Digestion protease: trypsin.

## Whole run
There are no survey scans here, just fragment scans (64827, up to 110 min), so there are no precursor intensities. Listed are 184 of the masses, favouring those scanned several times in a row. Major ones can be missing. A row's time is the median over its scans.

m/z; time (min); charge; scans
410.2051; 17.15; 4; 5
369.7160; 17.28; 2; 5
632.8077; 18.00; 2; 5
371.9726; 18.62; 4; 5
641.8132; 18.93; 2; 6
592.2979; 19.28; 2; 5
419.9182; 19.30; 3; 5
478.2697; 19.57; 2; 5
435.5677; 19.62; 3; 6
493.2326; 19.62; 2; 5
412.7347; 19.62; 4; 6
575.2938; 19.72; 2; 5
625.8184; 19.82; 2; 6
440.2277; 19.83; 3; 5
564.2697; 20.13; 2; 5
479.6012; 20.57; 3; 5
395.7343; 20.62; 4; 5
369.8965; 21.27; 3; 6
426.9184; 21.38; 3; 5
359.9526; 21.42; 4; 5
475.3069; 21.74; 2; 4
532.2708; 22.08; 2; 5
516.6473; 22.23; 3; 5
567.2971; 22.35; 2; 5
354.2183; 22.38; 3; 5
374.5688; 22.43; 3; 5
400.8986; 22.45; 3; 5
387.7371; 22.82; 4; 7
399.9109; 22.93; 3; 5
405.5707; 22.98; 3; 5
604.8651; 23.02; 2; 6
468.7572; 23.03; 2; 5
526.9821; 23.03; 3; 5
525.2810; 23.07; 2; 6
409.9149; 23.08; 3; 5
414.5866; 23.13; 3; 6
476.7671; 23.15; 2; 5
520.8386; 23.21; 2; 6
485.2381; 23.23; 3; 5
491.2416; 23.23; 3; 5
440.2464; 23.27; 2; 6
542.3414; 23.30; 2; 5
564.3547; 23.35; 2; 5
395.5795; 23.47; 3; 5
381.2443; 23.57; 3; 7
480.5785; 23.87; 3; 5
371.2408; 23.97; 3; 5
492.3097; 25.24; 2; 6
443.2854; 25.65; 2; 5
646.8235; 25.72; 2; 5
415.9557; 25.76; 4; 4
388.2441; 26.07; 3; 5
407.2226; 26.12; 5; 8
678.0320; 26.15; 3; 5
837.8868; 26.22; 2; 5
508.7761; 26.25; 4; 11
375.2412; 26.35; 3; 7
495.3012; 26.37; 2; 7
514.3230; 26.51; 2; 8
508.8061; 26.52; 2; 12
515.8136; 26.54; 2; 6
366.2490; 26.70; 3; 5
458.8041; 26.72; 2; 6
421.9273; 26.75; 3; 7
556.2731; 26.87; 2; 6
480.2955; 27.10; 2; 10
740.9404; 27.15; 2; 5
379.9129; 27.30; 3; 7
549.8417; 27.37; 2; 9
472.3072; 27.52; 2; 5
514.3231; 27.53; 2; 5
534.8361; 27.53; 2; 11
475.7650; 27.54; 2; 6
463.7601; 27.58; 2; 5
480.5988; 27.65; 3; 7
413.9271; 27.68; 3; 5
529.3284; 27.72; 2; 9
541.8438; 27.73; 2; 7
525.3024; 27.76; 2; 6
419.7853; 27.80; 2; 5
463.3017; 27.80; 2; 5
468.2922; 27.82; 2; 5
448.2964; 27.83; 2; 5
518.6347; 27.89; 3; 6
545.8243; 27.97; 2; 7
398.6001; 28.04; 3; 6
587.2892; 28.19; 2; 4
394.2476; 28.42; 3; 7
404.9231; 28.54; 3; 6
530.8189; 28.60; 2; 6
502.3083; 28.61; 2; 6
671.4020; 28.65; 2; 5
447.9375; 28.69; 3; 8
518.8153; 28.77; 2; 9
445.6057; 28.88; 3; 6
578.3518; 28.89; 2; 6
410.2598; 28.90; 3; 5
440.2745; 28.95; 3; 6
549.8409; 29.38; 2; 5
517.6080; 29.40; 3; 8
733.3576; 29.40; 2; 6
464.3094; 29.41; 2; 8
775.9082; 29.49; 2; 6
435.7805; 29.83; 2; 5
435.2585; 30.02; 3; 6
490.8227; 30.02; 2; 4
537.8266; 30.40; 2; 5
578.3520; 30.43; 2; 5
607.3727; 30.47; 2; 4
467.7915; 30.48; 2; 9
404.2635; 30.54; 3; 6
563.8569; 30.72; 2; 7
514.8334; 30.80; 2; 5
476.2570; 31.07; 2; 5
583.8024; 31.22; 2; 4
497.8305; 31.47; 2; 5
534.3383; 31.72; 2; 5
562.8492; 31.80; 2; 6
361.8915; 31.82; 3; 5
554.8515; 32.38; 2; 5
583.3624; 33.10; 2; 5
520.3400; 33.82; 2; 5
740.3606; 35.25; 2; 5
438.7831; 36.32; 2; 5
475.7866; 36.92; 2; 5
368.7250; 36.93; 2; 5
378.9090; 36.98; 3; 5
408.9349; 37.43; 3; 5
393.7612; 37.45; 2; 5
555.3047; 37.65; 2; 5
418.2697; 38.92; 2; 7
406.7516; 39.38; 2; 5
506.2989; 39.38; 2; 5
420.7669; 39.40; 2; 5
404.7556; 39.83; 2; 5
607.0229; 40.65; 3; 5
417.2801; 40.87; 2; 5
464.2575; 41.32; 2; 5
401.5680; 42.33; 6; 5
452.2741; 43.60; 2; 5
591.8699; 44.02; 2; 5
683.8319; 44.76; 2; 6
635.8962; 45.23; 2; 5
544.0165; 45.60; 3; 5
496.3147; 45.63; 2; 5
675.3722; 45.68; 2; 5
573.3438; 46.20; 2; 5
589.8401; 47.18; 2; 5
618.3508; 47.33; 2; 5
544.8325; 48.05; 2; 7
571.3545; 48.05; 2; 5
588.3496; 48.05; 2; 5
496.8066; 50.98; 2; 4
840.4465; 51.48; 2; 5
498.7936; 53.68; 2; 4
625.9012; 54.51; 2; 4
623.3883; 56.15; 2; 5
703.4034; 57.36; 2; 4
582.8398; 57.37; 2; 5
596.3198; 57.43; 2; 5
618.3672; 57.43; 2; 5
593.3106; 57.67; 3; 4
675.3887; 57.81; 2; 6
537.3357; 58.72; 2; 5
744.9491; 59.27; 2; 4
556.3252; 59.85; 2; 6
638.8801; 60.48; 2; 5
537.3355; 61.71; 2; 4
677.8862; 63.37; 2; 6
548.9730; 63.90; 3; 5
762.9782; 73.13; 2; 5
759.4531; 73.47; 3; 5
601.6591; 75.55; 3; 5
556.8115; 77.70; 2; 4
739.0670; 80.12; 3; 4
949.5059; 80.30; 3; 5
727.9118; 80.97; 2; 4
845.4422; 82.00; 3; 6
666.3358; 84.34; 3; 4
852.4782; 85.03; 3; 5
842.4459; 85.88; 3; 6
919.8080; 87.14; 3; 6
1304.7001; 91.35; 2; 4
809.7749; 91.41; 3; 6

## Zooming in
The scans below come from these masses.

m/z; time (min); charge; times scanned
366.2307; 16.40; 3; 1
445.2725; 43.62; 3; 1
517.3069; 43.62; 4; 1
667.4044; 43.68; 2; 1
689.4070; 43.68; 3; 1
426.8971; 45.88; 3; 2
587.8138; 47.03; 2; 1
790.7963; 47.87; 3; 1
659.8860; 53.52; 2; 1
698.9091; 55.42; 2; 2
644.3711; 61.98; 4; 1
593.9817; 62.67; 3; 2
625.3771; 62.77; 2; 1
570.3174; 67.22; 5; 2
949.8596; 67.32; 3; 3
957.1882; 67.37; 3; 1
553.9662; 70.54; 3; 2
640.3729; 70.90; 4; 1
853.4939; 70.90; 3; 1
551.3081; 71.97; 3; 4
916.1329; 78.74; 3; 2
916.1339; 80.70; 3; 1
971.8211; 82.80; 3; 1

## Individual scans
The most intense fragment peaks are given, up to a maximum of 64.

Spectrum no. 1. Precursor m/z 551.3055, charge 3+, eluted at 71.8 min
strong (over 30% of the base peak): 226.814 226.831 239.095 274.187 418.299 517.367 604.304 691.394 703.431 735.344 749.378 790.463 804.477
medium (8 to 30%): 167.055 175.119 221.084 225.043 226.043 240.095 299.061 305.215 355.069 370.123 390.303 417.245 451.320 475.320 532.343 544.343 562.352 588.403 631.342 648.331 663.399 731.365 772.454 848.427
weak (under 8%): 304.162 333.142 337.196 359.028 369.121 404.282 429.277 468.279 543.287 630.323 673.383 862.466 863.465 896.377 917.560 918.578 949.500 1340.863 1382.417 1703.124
Best candidate: [TMTpro]-LGSEILMSQDVR
Confidence: secure, 99%
Lower-ranked matches: -
Peak annotations: 175.119 y1 | 274.187 y2 | 305.215 tag ion | 390.303 a1 | 418.299 b1 | 475.320 b2 | 544.343 b3-H2O | 562.352 b3 | 604.304 y5 | 663.399 a4 | 673.383 b4-H2O | 691.394 b4 | 735.344 y6 | 804.477 b5 | 848.427 y7 | 917.560 b6

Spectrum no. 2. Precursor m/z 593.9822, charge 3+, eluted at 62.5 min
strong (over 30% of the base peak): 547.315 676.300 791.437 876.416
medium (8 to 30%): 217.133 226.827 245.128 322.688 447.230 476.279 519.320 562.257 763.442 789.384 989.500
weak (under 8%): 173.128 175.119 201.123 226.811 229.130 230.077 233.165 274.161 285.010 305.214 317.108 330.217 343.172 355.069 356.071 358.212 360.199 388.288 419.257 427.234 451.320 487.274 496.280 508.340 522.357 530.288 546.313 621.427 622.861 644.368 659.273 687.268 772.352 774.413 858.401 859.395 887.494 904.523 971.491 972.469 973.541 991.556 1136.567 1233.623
Best candidate: [TMTpro]-NGAPFISINDSGGAR
Confidence: secure, 99%
Lower-ranked matches: -
Peak annotations: 173.128 IS-CO internal | 175.119 y1 | 201.123 IS internal | 217.133 PF-CO internal | 229.130 y2-NH3 | 230.077 ND internal | 245.128 PF internal | 305.214 tag ion | 317.108 NDS internal | 343.172 y4-NH3 | 358.212 PFI internal | 360.199 y4 | 419.257 b1 | 447.230 y5 | 476.279 b2 | 519.320 a3 | 530.288 b3-NH3 | 547.315 b3 | 562.257 y6 | 644.368 b4 | 659.273 y7-NH3 | 676.300 y7 | 763.442 a5 | 772.352 y8-NH3 | 774.413 b5-NH3 | 789.384 y8 | 791.437 b5 | 858.401 y9-H2O | 859.395 y9-NH3 | 876.416 y9 | 887.494 b6-NH3 | 904.523 b6 | 971.491 y10-H2O | 972.469 y10-NH3 | 973.541 b7-H2O | 989.500 y10 | 991.556 b7 | 1136.567 y11 | 1233.623 y12

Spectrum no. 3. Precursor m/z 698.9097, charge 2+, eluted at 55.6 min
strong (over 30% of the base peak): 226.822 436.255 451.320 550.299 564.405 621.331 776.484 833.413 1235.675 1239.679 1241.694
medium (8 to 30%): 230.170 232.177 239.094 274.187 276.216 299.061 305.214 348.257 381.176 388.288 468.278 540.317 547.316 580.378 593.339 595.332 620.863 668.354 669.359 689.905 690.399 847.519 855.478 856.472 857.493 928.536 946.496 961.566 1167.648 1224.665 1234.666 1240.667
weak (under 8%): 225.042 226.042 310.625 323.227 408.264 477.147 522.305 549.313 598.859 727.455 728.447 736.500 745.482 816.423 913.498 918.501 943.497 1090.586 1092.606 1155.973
Best candidate: [TMTpro]-MNAPDIK[TMTpro]
Confidence: secure, 99%
Lower-ranked matches: -
Peak annotations: 305.214 tag ion | 408.264 a1 | 436.255 b1 | 451.320 y1 | 522.305 a2 | 550.299 b2 | 564.405 y2 | 593.339 a3 | 621.331 b3 | 689.905 precursor-H2O^2 | 690.399 precursor-NH3^2 | 776.484 y4 | 833.413 b5 | 847.519 y5 | 918.501 a6 | 946.496 b6 | 961.566 y6

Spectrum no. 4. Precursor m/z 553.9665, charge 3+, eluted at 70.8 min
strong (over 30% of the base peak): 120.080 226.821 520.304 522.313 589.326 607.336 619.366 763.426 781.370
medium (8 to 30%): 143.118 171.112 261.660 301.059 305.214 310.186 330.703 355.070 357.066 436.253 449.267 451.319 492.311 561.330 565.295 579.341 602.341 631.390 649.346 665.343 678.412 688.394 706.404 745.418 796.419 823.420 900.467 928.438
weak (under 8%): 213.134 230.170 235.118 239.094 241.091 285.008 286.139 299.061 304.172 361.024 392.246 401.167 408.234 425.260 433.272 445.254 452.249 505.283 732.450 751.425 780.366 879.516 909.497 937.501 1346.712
Best candidate: [TMTpro]-METDFLPPHLR
Confidence: secure, 99%
Lower-ranked matches: -
Peak annotations: 120.080 imm(F) | 213.134 y3^2 | 261.660 y4^2 | 305.214 tag ion | 310.186 y5^2 | 408.234 y3-NH3 | 425.260 y3 | 436.253 b1 | 445.254 LPPH internal | 505.283 y4-NH3 | 522.313 y4 | 565.295 b2 | 602.341 y5-NH3 | 619.366 y5 | 732.450 y6 | 781.370 b4 | 879.516 y7 | 928.438 b5

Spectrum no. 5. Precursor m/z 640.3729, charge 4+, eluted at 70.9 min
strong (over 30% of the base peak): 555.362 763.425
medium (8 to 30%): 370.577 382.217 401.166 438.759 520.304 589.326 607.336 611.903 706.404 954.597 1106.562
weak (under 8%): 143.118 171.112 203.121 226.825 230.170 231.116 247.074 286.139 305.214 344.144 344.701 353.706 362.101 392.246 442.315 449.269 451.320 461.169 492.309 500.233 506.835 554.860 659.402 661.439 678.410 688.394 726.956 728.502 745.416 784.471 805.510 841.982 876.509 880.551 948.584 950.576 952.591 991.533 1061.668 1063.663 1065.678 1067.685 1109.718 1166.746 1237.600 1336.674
Best candidate: [TMTpro]-SGASVGIDDMVIPEK[TMTpro]K[TMTpro]
Confidence: secure, 99%
Lower-ranked matches: -
Peak annotations: 143.118 GI-CO internal | 171.112 GI internal | 203.121 MV-CO internal | 231.116 MV internal | 247.074 DM internal | 286.139 GID internal | 305.214 tag ion | 344.144 IDD internal | 362.101 DDM internal | 370.577 y4^3 | 392.246 b1 | 401.166 GIDD internal | 442.315 y2^2 | 449.269 b2 | 451.320 y1 | 461.169 DDMV internal | 492.309 a3 | 506.835 y3^2 | 520.304 b3 | 555.362 y4^2 | 589.326 b4-H2O | 607.336 b4 | 611.903 y5^2 | 659.402 PEK[TMTpro] internal | 661.439 y6^2 | 678.410 a5 | 688.394 b5-H2O | 706.404 b5 | 726.956 y7^2 | 745.416 b6-H2O | 763.425 b6 | 784.471 y8^2 | 841.982 y9^2 | 876.509 b7 | 991.533 b8 | 1106.562 b9 | 1109.718 y4 | 1237.600 b10 | 1336.674 b11

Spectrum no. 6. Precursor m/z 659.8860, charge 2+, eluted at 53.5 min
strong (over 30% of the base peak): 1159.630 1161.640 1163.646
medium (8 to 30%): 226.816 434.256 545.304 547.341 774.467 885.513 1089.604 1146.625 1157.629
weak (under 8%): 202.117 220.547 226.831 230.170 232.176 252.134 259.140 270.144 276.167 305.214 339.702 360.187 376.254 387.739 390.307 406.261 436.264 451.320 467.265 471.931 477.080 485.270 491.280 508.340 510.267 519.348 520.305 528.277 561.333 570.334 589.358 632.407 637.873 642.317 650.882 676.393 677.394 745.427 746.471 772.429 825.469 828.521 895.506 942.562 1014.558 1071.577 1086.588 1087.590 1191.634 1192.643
Best candidate: [TMTpro]-ELLNPATTR
Confidence: secure, 99%
Lower-ranked matches: -
Peak annotations: 252.134 PAT-H2O internal | 259.140 y2-NH3 | 270.144 PAT internal | 276.167 y2 | 305.214 tag ion | 360.187 y3-NH3 | 406.261 a1 | 434.256 b1 | 519.348 a2 | 528.277 y5-NH3 | 545.304 y5 | 547.341 b2 | 642.317 y6-NH3 | 650.882 precursor-H2O^2 | 746.471 a4 | 772.429 y7 | 774.467 b4 | 885.513 y8 | 942.562 b6

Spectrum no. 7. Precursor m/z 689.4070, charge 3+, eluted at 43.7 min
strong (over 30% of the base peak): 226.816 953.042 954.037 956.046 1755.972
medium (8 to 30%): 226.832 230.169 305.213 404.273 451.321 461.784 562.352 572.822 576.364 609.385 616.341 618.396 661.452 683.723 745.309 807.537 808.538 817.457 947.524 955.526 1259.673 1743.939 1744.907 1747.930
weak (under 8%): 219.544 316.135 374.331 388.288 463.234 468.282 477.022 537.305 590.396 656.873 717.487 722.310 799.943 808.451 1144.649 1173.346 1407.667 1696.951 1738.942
Best candidate: [TMTpro]-YEK[TMTpro]DDSIRK[TMTpro]
Confidence: secure, 98%
Lower-ranked matches: -
Peak annotations: 305.213 tag ion | 404.273 y4^2 | 451.321 y1 | 461.784 y5^2 | 468.282 b1 | 572.822 b4^2 | 590.396 y2-NH3 | 683.723 precursor-NH3^3 | 799.943 b8-NH3^2 | 807.537 y4 | 808.451 b8^2 | 808.538 y4 13C | 1144.649 b4 | 1259.673 b5

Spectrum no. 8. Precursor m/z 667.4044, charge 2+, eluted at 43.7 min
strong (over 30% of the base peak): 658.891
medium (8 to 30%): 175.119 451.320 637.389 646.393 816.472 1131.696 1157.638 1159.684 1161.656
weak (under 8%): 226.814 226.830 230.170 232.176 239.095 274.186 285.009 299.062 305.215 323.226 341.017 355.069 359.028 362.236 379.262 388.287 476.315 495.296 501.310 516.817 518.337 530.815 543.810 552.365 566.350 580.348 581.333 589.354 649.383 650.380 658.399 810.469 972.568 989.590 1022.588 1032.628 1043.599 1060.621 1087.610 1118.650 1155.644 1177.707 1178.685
Best candidate: [TMTpro]-GRPVFQAVR
Confidence: secure, 98%
Lower-ranked matches: -
Peak annotations: 175.119 y1 | 274.186 y2 | 305.215 tag ion | 362.236 b1 | 495.296 b6^2 | 501.310 b2-NH3 | 518.337 b2 | 530.815 b7^2 | 580.348 b8^2 | 658.399 precursor-H2O^2 | 658.891 precursor-NH3^2 | 816.472 y7 | 972.568 y8 | 989.590 b6 | 1032.628 a7 | 1043.599 b7-NH3 | 1060.621 b7 | 1131.696 a8 | 1159.684 b8

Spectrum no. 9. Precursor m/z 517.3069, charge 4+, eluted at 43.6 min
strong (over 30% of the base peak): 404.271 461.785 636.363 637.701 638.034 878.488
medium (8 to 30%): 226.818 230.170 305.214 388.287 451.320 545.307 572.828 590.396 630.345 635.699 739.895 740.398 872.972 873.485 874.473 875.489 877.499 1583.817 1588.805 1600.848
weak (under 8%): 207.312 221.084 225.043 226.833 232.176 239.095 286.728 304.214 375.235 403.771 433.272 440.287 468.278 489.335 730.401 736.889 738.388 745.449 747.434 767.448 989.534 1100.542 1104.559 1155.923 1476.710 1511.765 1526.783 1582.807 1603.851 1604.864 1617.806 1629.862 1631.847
The same neutral mass as scan 7, in a different charge state and at about the same time. Recurring here: scan 7's b1, b4^2, y1, y4^2 and y5^2.
Best candidate: [TMTpro]-YEK[TMTpro]DDSIRK[TMTpro]
Confidence: secure, 99%
Lower-ranked matches: -
Peak annotations: 304.214 y2^2 | 305.214 tag ion | 404.271 y4^2 | 440.287 a1 | 451.320 y1 | 461.785 y5^2 | 468.278 b1 | 572.828 b4^2 | 590.396 y2-NH3 | 630.345 b5^2 | 730.401 b7^2

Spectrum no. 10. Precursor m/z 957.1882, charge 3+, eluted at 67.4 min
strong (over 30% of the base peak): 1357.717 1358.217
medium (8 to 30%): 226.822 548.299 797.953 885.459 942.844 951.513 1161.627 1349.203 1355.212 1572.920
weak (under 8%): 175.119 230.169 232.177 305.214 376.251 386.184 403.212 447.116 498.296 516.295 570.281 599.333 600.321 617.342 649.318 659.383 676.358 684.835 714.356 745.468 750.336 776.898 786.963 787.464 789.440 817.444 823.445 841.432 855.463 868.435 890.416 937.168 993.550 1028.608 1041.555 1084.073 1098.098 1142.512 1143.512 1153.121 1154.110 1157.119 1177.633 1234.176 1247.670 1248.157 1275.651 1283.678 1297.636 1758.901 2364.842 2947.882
Best candidate: [TMTpro]-AGDQIQSGVDAAIK[TMTpro]PGNTLPMR and a sodium ion in place of a proton (+21.982 Da), position not fixed by the fragments
Confidence: probable, 90%
Lower-ranked matches: -
Peak annotations: 175.119 y1 | 305.214 tag ion | 376.251 b1 | 386.184 y3-NH3 | 403.212 y3 | 516.295 y4 | 548.299 b3 | 599.333 y5-H2O | 600.321 y5-NH3 | 617.342 y5 | 659.383 y9^2 | 676.358 b4 | 714.356 y6-NH3 | 786.963 y12^2 | 787.464 y12^2 13C | 789.440 b5 | 855.463 y13^2 | 868.435 y8-NH3 | 885.459 y8 | 951.513 precursor-NH3^3 | 1153.121 y19-NH3^2 | 1161.627 y19^2 | 1177.633 b18^2 | 1234.176 b19^2 | 1297.636 b10 | 1572.920 y12

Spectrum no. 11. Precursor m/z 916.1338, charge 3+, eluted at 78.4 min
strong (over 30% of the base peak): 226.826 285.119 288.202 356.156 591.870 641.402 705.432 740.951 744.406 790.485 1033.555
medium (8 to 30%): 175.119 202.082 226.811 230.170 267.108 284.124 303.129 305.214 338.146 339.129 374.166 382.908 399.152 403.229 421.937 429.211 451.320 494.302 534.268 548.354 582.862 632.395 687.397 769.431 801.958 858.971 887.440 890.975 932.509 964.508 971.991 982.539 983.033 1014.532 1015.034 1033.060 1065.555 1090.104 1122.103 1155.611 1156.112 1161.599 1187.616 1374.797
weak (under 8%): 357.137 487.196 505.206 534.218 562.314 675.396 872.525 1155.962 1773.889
Best candidate: NSTAMLTTFNEVNM[Oxidation]K[TMTpro]PIMDLR
Confidence: secure, 99%
Lower-ranked matches: -
Peak annotations: 175.119 y1 | 202.082 b2 | 285.119 b3-H2O | 288.202 y2 | 303.129 b3 | 305.214 tag ion | 356.156 b4-H2O | 357.137 b4-NH3 | 374.166 b4 | 403.229 y3 | 487.196 b5-H2O | 505.206 b5 | 534.268 y4 | 744.406 y6 | 790.485 M[Oxidation]K[TMTpro]PI internal | 1014.532 y14^2 | 1015.034 y14^2 13C

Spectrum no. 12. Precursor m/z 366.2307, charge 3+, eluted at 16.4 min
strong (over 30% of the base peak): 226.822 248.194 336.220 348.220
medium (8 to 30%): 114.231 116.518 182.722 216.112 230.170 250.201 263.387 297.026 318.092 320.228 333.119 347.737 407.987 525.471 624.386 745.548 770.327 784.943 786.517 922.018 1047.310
Best candidate: not identified

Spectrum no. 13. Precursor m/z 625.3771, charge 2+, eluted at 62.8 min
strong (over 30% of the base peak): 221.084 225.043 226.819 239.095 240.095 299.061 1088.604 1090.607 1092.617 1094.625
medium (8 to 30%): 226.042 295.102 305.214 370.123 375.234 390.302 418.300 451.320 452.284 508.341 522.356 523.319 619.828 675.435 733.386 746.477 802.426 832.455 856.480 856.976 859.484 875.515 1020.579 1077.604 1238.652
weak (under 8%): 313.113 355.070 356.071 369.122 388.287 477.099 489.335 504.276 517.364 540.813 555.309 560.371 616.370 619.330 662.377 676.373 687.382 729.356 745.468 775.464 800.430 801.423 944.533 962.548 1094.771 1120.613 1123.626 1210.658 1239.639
Best candidate: [TMTpro]-IVSAAESLR
Confidence: probable, 90%
Lower-ranked matches: -
Peak annotations: 305.214 tag ion | 375.234 y3 | 390.302 a1 | 418.300 b1 | 504.276 y4 | 517.364 b2 | 616.370 precursor-H2O^2 | 675.435 b4 | 733.386 y7 | 746.477 b5 | 832.455 y8 | 875.515 b6 | 944.533 b7-H2O | 962.548 b7

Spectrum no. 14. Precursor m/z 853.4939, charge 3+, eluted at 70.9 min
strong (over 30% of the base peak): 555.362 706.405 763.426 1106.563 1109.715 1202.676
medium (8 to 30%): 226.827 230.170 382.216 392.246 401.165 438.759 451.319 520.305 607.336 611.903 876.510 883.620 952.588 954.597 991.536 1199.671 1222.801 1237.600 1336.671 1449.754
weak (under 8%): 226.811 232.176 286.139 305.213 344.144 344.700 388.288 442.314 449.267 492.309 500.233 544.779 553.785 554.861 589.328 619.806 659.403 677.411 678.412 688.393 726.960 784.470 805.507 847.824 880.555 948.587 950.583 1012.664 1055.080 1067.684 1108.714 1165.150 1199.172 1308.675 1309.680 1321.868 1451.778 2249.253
The same neutral mass as scan 5, at another charge and at about the same time. Shared peaks include scan 5's b11, y1, y2^2, y4, y4^2, y5^2, y7^2 and y8^2.
Best candidate: [TMTpro]-SGASVGIDDMVIPEK[TMTpro]K[TMTpro]
Confidence: secure, 99%
Lower-ranked matches: -
Peak annotations: 286.139 GID internal | 305.213 tag ion | 344.144 IDD internal | 392.246 b1 | 401.165 GIDD internal | 442.314 y2^2 | 449.267 b2 | 451.319 y1 | 492.309 a3 | 520.305 b3 | 555.362 y4^2 | 589.328 b4-H2O | 607.336 b4 | 611.903 y5^2 | 659.403 PEK[TMTpro] internal | 678.412 a5 | 688.393 b5-H2O | 706.405 b5 | 726.960 y7^2 | 763.426 b6 | 784.470 y8^2 | 847.824 precursor-NH3^3 | 876.510 b7 | 883.620 y2 | 991.536 b8 | 1012.664 y3 | 1106.563 b9 | 1109.715 y4 | 1222.801 y5 | 1237.600 b10 | 1308.675 a11 | 1309.680 a11 13C | 1321.868 y6 | 1336.671 b11 | 1449.754 b12

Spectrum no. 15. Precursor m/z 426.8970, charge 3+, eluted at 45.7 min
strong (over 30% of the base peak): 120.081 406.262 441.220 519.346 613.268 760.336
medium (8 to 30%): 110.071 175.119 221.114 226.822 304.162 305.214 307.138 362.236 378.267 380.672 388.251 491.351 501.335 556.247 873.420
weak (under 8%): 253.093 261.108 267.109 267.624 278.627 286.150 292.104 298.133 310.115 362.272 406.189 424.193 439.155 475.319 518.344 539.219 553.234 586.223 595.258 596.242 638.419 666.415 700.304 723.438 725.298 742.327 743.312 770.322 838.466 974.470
Best candidate: [TMTpro]-TLFGDHER
Confidence: secure, 99%
Lower-ranked matches: -
Peak annotations: 110.071 imm(H) | 120.081 imm(F) | 175.119 y1 | 221.114 y3^2 | 253.093 DH internal | 267.109 HE internal | 278.627 y4^2 | 286.150 y2-H2O | 298.133 y5-H2O^2 | 304.162 y2 | 305.214 tag ion | 307.138 y5^2 | 310.115 GDH internal | 378.267 a1 | 380.672 y6^2 | 406.262 b1 | 424.193 y3-NH3 | 439.155 GDHE internal | 441.220 y3 | 491.351 a2 | 501.335 b2-H2O | 519.346 b2 | 539.219 y4-NH3 | 556.247 y4 | 595.258 y5-H2O | 596.242 y5-NH3 | 613.268 y5 | 638.419 a3 | 666.415 b3 | 723.438 b4 | 742.327 y6-H2O | 743.312 y6-NH3 | 760.336 y6 | 838.466 b5 | 873.420 y7

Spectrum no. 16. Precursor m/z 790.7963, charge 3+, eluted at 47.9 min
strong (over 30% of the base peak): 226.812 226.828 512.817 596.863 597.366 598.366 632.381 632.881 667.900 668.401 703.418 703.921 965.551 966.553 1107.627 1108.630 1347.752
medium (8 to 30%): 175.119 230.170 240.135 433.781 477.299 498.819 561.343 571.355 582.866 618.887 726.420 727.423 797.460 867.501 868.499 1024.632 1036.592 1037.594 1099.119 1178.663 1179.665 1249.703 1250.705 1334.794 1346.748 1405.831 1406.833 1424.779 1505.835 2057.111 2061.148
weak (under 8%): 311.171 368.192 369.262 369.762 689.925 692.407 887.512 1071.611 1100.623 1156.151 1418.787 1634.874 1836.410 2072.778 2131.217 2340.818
Best candidate: [TMTpro]-K[TMTpro]ESAPAAAAPAAQPALAAR
Confidence: secure, 99%
Lower-ranked matches: -
Peak annotations: 175.119 y1 | 240.135 APA internal | 311.171 APAA internal | 368.192 PAAQ internal | 369.262 b1^2 | 433.781 b2^2 | 477.299 b3^2 | 512.817 b4^2 | 561.343 b5^2 | 596.863 b6^2 | 597.366 b6^2 13C | 598.366 y6 | 632.381 b7^2 | 632.881 b7^2 13C | 667.900 b8^2 | 668.401 b8^2 13C | 703.418 b9^2 | 703.921 b9^2 13C | 726.420 y7 | 797.460 y8 | 868.499 y9 | 965.551 y10 | 1024.632 b4 | 1036.592 y11 | 1037.594 y11 13C | 1107.627 y12 | 1108.630 y12 13C | 1178.663 y13 | 1179.665 y13 13C | 1249.703 y14 | 1250.705 y14 13C | 1334.794 b8 | 1346.748 y15 | 1405.831 b9 | 1406.833 b9 13C

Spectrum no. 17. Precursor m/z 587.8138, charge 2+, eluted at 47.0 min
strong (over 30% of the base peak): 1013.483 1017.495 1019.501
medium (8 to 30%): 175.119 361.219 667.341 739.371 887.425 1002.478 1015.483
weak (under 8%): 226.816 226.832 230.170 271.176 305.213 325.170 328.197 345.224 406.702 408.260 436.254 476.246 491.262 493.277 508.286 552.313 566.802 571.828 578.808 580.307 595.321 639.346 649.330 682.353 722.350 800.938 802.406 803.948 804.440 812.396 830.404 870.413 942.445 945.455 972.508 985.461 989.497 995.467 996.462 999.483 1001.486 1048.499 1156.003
Best candidate: [TMTpro]-MGSSYGIR
Confidence: secure, 99%
Lower-ranked matches: -
Peak annotations: 175.119 y1 | 271.176 y2-NH3 | 305.213 tag ion | 328.197 y3-NH3 | 345.224 y3 | 408.260 a1 | 436.254 b1 | 491.262 y4-NH3 | 493.277 b2 | 508.286 y4 | 552.313 a3 | 578.808 precursor-H2O^2 | 580.307 b3 | 595.321 y5 | 639.346 a4 | 649.330 b4-H2O | 667.341 b4 | 682.353 y6 | 722.350 y7-NH3 | 739.371 y7 | 802.406 a5 | 812.396 b5-H2O | 830.404 b5 | 887.425 b6

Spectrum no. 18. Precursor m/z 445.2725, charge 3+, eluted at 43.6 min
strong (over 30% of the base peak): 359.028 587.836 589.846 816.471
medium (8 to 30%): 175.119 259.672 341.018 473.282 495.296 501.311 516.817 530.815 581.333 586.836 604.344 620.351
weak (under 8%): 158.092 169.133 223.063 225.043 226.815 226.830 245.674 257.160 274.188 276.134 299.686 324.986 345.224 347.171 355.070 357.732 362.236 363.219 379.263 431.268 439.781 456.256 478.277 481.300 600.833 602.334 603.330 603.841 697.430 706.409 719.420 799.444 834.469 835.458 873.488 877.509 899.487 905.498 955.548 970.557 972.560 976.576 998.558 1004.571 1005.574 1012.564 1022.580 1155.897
The same neutral mass as scan 8, in a different charge state and at about the same time. Shared peaks include that scan's b1, b6^2, b7^2, y1, y2 and y7.
Best candidate: [TMTpro]-GRPVFQAVR
Confidence: secure, 99%
Lower-ranked matches: -
Peak annotations: 158.092 y1-NH3 | 175.119 y1 | 257.160 y2-NH3 | 259.672 b2^2 | 274.188 y2 | 276.134 FQ internal | 299.686 b3-NH3^2 | 345.224 y3 | 347.171 FQA internal | 357.732 b4^2 | 362.236 b1 | 431.268 b5^2 | 456.256 y4-NH3 | 473.282 y4 | 478.277 y8-NH3^2 | 495.296 b6^2 | 501.311 b2-NH3 | 530.815 b7^2 | 603.330 y5-NH3 | 620.351 y5 | 697.430 b4-NH3 | 719.420 y6 | 799.444 y7-NH3 | 816.471 y7 | 955.548 y8-NH3

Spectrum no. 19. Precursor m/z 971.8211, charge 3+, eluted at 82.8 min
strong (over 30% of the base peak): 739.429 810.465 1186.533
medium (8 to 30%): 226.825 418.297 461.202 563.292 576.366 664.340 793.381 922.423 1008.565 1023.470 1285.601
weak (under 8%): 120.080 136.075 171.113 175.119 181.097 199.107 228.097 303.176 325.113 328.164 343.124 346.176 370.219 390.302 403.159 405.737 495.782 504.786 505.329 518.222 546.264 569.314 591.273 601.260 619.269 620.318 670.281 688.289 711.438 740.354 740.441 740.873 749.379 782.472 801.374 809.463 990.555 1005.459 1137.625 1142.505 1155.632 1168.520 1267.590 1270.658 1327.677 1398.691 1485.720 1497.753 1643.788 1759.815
Best candidate: [TMTpro]-ISAYAPTFDGTSLVYTEETPYGAR
Confidence: secure, 99%
Lower-ranked matches: -
Peak annotations: 120.080 imm(F) | 136.075 imm(Y) | 171.113 PT-CO internal | 175.119 y1 | 181.097 PT-H2O internal | 199.107 PT internal | 303.176 y3 | 328.164 PTF-H2O internal | 346.176 PTF internal | 390.302 a1 | 418.297 b1 | 461.202 PTFD internal | 505.329 b2 | 518.222 PTFDG internal | 546.264 y5-NH3 | 563.292 y5 | 576.366 b3 | 619.269 PTFDGT internal | 664.340 y6 | 711.438 a4 | 739.429 b4 | 782.472 a5 | 793.381 y7 | 810.465 b5 | 922.423 y8 | 990.555 b7-H2O | 1005.459 y9-H2O | 1008.565 b7 | 1023.470 y9 | 1137.625 b8-H2O | 1155.632 b8 | 1168.520 y10-H2O | 1186.533 y10 | 1267.590 y11-H2O | 1270.658 b9 | 1285.601 y11 | 1327.677 b10 | 1398.691 y12 | 1485.720 y13 | 1497.753 b12-H2O | 1643.788 y15

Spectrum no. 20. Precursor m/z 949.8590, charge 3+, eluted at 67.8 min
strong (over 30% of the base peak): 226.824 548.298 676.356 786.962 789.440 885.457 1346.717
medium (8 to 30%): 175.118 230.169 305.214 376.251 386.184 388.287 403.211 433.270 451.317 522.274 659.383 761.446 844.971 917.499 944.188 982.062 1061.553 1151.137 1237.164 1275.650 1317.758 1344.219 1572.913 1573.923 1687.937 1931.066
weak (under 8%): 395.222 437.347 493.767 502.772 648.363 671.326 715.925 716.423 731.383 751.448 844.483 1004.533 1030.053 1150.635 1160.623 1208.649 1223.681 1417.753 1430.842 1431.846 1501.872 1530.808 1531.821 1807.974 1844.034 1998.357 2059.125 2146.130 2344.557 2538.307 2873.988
Relative to scan 10, the neutral mass is about 21.99 Da lighter. Shared peaks include scan 10's b4, b5, y1, y3, y8, y9^2, y12 and y12^2. Shifted by that mass, divided by the ion's charge: scan 10's b10 to 1275.650, y13^2 to 844.483, y19^2 to 1150.635.
Best candidate: [TMTpro]-AGDQIQSGVDAAIK[TMTpro]PGNTLPMR
Confidence: secure, 99%
Lower-ranked matches: -
Peak annotations: 175.118 y1 | 305.214 tag ion | 376.251 b1 | 386.184 y3-NH3 | 403.211 y3 | 433.270 b2 | 548.298 b3 | 648.363 a4 | 659.383 y9^2 | 676.356 b4 | 715.925 y10^2 | 716.423 y10^2 13C | 731.383 y6 | 751.448 y11^2 | 761.446 a5 | 786.962 y12^2 | 789.440 b5 | 844.483 y13^2 | 885.457 y8 | 917.499 b6 | 944.188 precursor-NH3^3 | 982.062 b14^2 | 1004.533 b7 | 1061.553 b8 | 1150.635 y19^2 | 1151.137 y19^2 13C | 1160.623 b9 | 1275.650 b10 | 1317.758 y9 | 1430.842 y10 | 1431.846 y10 13C | 1501.872 y11 | 1530.808 b13 | 1531.821 b13 13C | 1572.913 y12 | 1573.923 y12 13C | 1687.937 y13 | 1844.034 y15 | 1931.066 y16 | 2059.125 y17

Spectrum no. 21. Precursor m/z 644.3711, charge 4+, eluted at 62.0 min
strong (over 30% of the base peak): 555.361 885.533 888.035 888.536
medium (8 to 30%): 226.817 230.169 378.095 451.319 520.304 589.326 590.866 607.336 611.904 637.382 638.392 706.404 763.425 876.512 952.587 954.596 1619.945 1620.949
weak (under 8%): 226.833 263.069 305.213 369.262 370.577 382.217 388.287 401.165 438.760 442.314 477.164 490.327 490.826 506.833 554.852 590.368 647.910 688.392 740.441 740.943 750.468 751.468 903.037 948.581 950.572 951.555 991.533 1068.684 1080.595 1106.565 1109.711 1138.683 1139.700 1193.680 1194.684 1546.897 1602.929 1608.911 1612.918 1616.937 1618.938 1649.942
Relative to scan 5, this peptide measures about 15.99 Da heavier. Recurring here: that scan's b9, y1, y2^2, y3^2, y4, y4^2, y4^3 and y5^2.
Best candidate: [TMTpro]-SGASVGIDDM[Oxidation]VIPEK[TMTpro]K[TMTpro]
Confidence: secure, 99%
Lower-ranked matches: -
Peak annotations: 305.213 tag ion | 370.577 y4^3 | 378.095 DDM[Oxidation] internal | 401.165 GIDD internal | 442.314 y2^2 | 451.319 y1 | 477.164 DDM[Oxidation]V internal | 506.833 y3^2 | 520.304 b3 | 555.361 y4^2 | 589.326 b4-H2O | 607.336 b4 | 611.904 y5^2 | 688.392 b5-H2O | 706.404 b5 | 763.425 b6 | 876.512 b7 | 991.533 b8 | 1106.565 b9 | 1109.711 y4

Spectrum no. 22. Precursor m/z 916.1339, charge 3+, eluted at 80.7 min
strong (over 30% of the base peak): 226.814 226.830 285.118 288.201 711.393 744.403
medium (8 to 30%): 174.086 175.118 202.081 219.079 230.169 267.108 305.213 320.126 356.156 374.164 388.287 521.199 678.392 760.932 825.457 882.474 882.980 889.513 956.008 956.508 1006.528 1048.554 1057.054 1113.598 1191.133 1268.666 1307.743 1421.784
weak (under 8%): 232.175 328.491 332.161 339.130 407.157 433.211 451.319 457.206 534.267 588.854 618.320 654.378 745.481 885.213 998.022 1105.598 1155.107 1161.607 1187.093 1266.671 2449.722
The same precursor as scan 11, but 2 min later. A modification may sit on another residue here, which would move the fragments between the two sites. Recurring here: scan 11's b2, b4, y1, y2, y4 and y6.
Best candidate: NSTAM[Oxidation]LTTFNEVNMK[TMTpro]PIMDLR
Confidence: secure, 99%
Lower-ranked matches: -
Peak annotations: 174.086 a2 | 175.118 y1 | 202.081 b2 | 219.079 AM[Oxidation] internal | 285.118 b3-H2O | 288.201 y2 | 305.213 tag ion | 320.126 TAM[Oxidation] internal | 332.161 AM[Oxidation]L internal | 356.156 b4-H2O | 374.164 b4 | 407.157 STAM[Oxidation] internal | 433.211 TAM[Oxidation]L internal | 457.206 PIMD internal | 521.199 b5 | 534.267 y4 | 588.854 y7^2 | 654.378 y8^2 | 678.392 NMK[TMTpro] internal | 711.393 y9^2 | 744.403 y6 | 760.932 y10^2 | 825.457 y11^2 | 882.474 y12^2 | 882.980 y12^2 13C | 956.008 y13^2 | 956.508 y13^2 13C | 998.022 y14-NH3^2 | 1006.528 y14^2 | 1057.054 y15^2 | 1113.598 y16^2 | 1307.743 y8 | 1421.784 y9

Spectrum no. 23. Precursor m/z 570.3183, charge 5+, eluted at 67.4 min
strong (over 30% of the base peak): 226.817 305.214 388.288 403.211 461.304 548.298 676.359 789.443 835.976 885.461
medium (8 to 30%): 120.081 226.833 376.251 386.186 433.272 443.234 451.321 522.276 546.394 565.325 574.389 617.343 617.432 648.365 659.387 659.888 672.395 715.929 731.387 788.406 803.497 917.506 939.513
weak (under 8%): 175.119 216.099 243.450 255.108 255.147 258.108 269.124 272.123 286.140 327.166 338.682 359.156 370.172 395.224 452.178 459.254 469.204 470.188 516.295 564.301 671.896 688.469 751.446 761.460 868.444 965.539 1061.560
Same neutral mass as scan 20, at another charge and at about the same time. Shared peaks include scan 20's b8, y1, y3, y6, y8, y9^2, y10^2 and y11^2.
Best candidate: [TMTpro]-AGDQIQSGVDAAIK[TMTpro]PGNTLPMR
Confidence: secure, 99%
Lower-ranked matches: -
Peak annotations: 175.119 y1 | 216.099 QS internal | 258.108 DAA internal | 269.124 PGN internal | 272.123 GVD internal | 286.140 VDA internal | 305.214 tag ion | 359.156 SGVD internal | 370.172 PGNT internal | 376.251 b1 | 386.186 y3-NH3 | 403.211 y3 | 433.272 b2 | 443.234 y8^2 | 516.295 y4 | 546.394 IK[TMTpro] internal | 548.298 b3 | 617.343 y5 | 617.432 AIK[TMTpro] internal | 648.365 a4 | 659.387 y9^2 | 659.888 y9^2 13C | 676.359 b4 | 688.469 AAIK[TMTpro] internal | 715.929 y10^2 | 731.387 y6 | 751.446 y11^2 | 788.406 y7 | 789.443 b5 | 885.461 y8 | 917.506 b6 | 1061.560 b8

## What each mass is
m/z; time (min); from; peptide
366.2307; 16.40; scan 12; no label
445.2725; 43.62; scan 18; [TMTpro]-GRPVFQAVR
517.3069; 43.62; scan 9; [TMTpro]-YEK[TMTpro]DDSIRK[TMTpro]
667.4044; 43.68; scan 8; [TMTpro]-GRPVFQAVR
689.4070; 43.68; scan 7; [TMTpro]-YEK[TMTpro]DDSIRK[TMTpro]
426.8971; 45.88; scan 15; [TMTpro]-TLFGDHER
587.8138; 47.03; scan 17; [TMTpro]-MGSSYGIR
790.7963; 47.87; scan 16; [TMTpro]-K[TMTpro]ESAPAAAAPAAQPALAAR
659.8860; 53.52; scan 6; [TMTpro]-ELLNPATTR
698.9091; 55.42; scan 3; [TMTpro]-MNAPDIK[TMTpro]
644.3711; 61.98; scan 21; [TMTpro]-SGASVGIDDM[Oxidation]VIPEK[TMTpro]K[TMTpro]
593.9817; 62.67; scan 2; [TMTpro]-NGAPFISINDSGGAR
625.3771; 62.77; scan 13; [TMTpro]-IVSAAESLR
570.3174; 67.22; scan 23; [TMTpro]-AGDQIQSGVDAAIK[TMTpro]PGNTLPMR
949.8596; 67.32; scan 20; [TMTpro]-AGDQIQSGVDAAIK[TMTpro]PGNTLPMR
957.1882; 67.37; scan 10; [TMTpro]-AGDQIQSGVDAAIK[TMTpro]PGNTLPMR + a sodium ion in place of a proton (+21.982 Da) (site open)
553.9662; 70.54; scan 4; [TMTpro]-METDFLPPHLR
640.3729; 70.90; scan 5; [TMTpro]-SGASVGIDDMVIPEK[TMTpro]K[TMTpro]
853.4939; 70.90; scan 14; [TMTpro]-SGASVGIDDMVIPEK[TMTpro]K[TMTpro]
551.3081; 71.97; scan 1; [TMTpro]-LGSEILMSQDVR
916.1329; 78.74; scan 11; NSTAMLTTFNEVNM[Oxidation]K[TMTpro]PIMDLR
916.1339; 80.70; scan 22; NSTAM[Oxidation]LTTFNEVNMK[TMTpro]PIMDLR
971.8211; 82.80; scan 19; [TMTpro]-ISAYAPTFDGTSLVYTEETPYGAR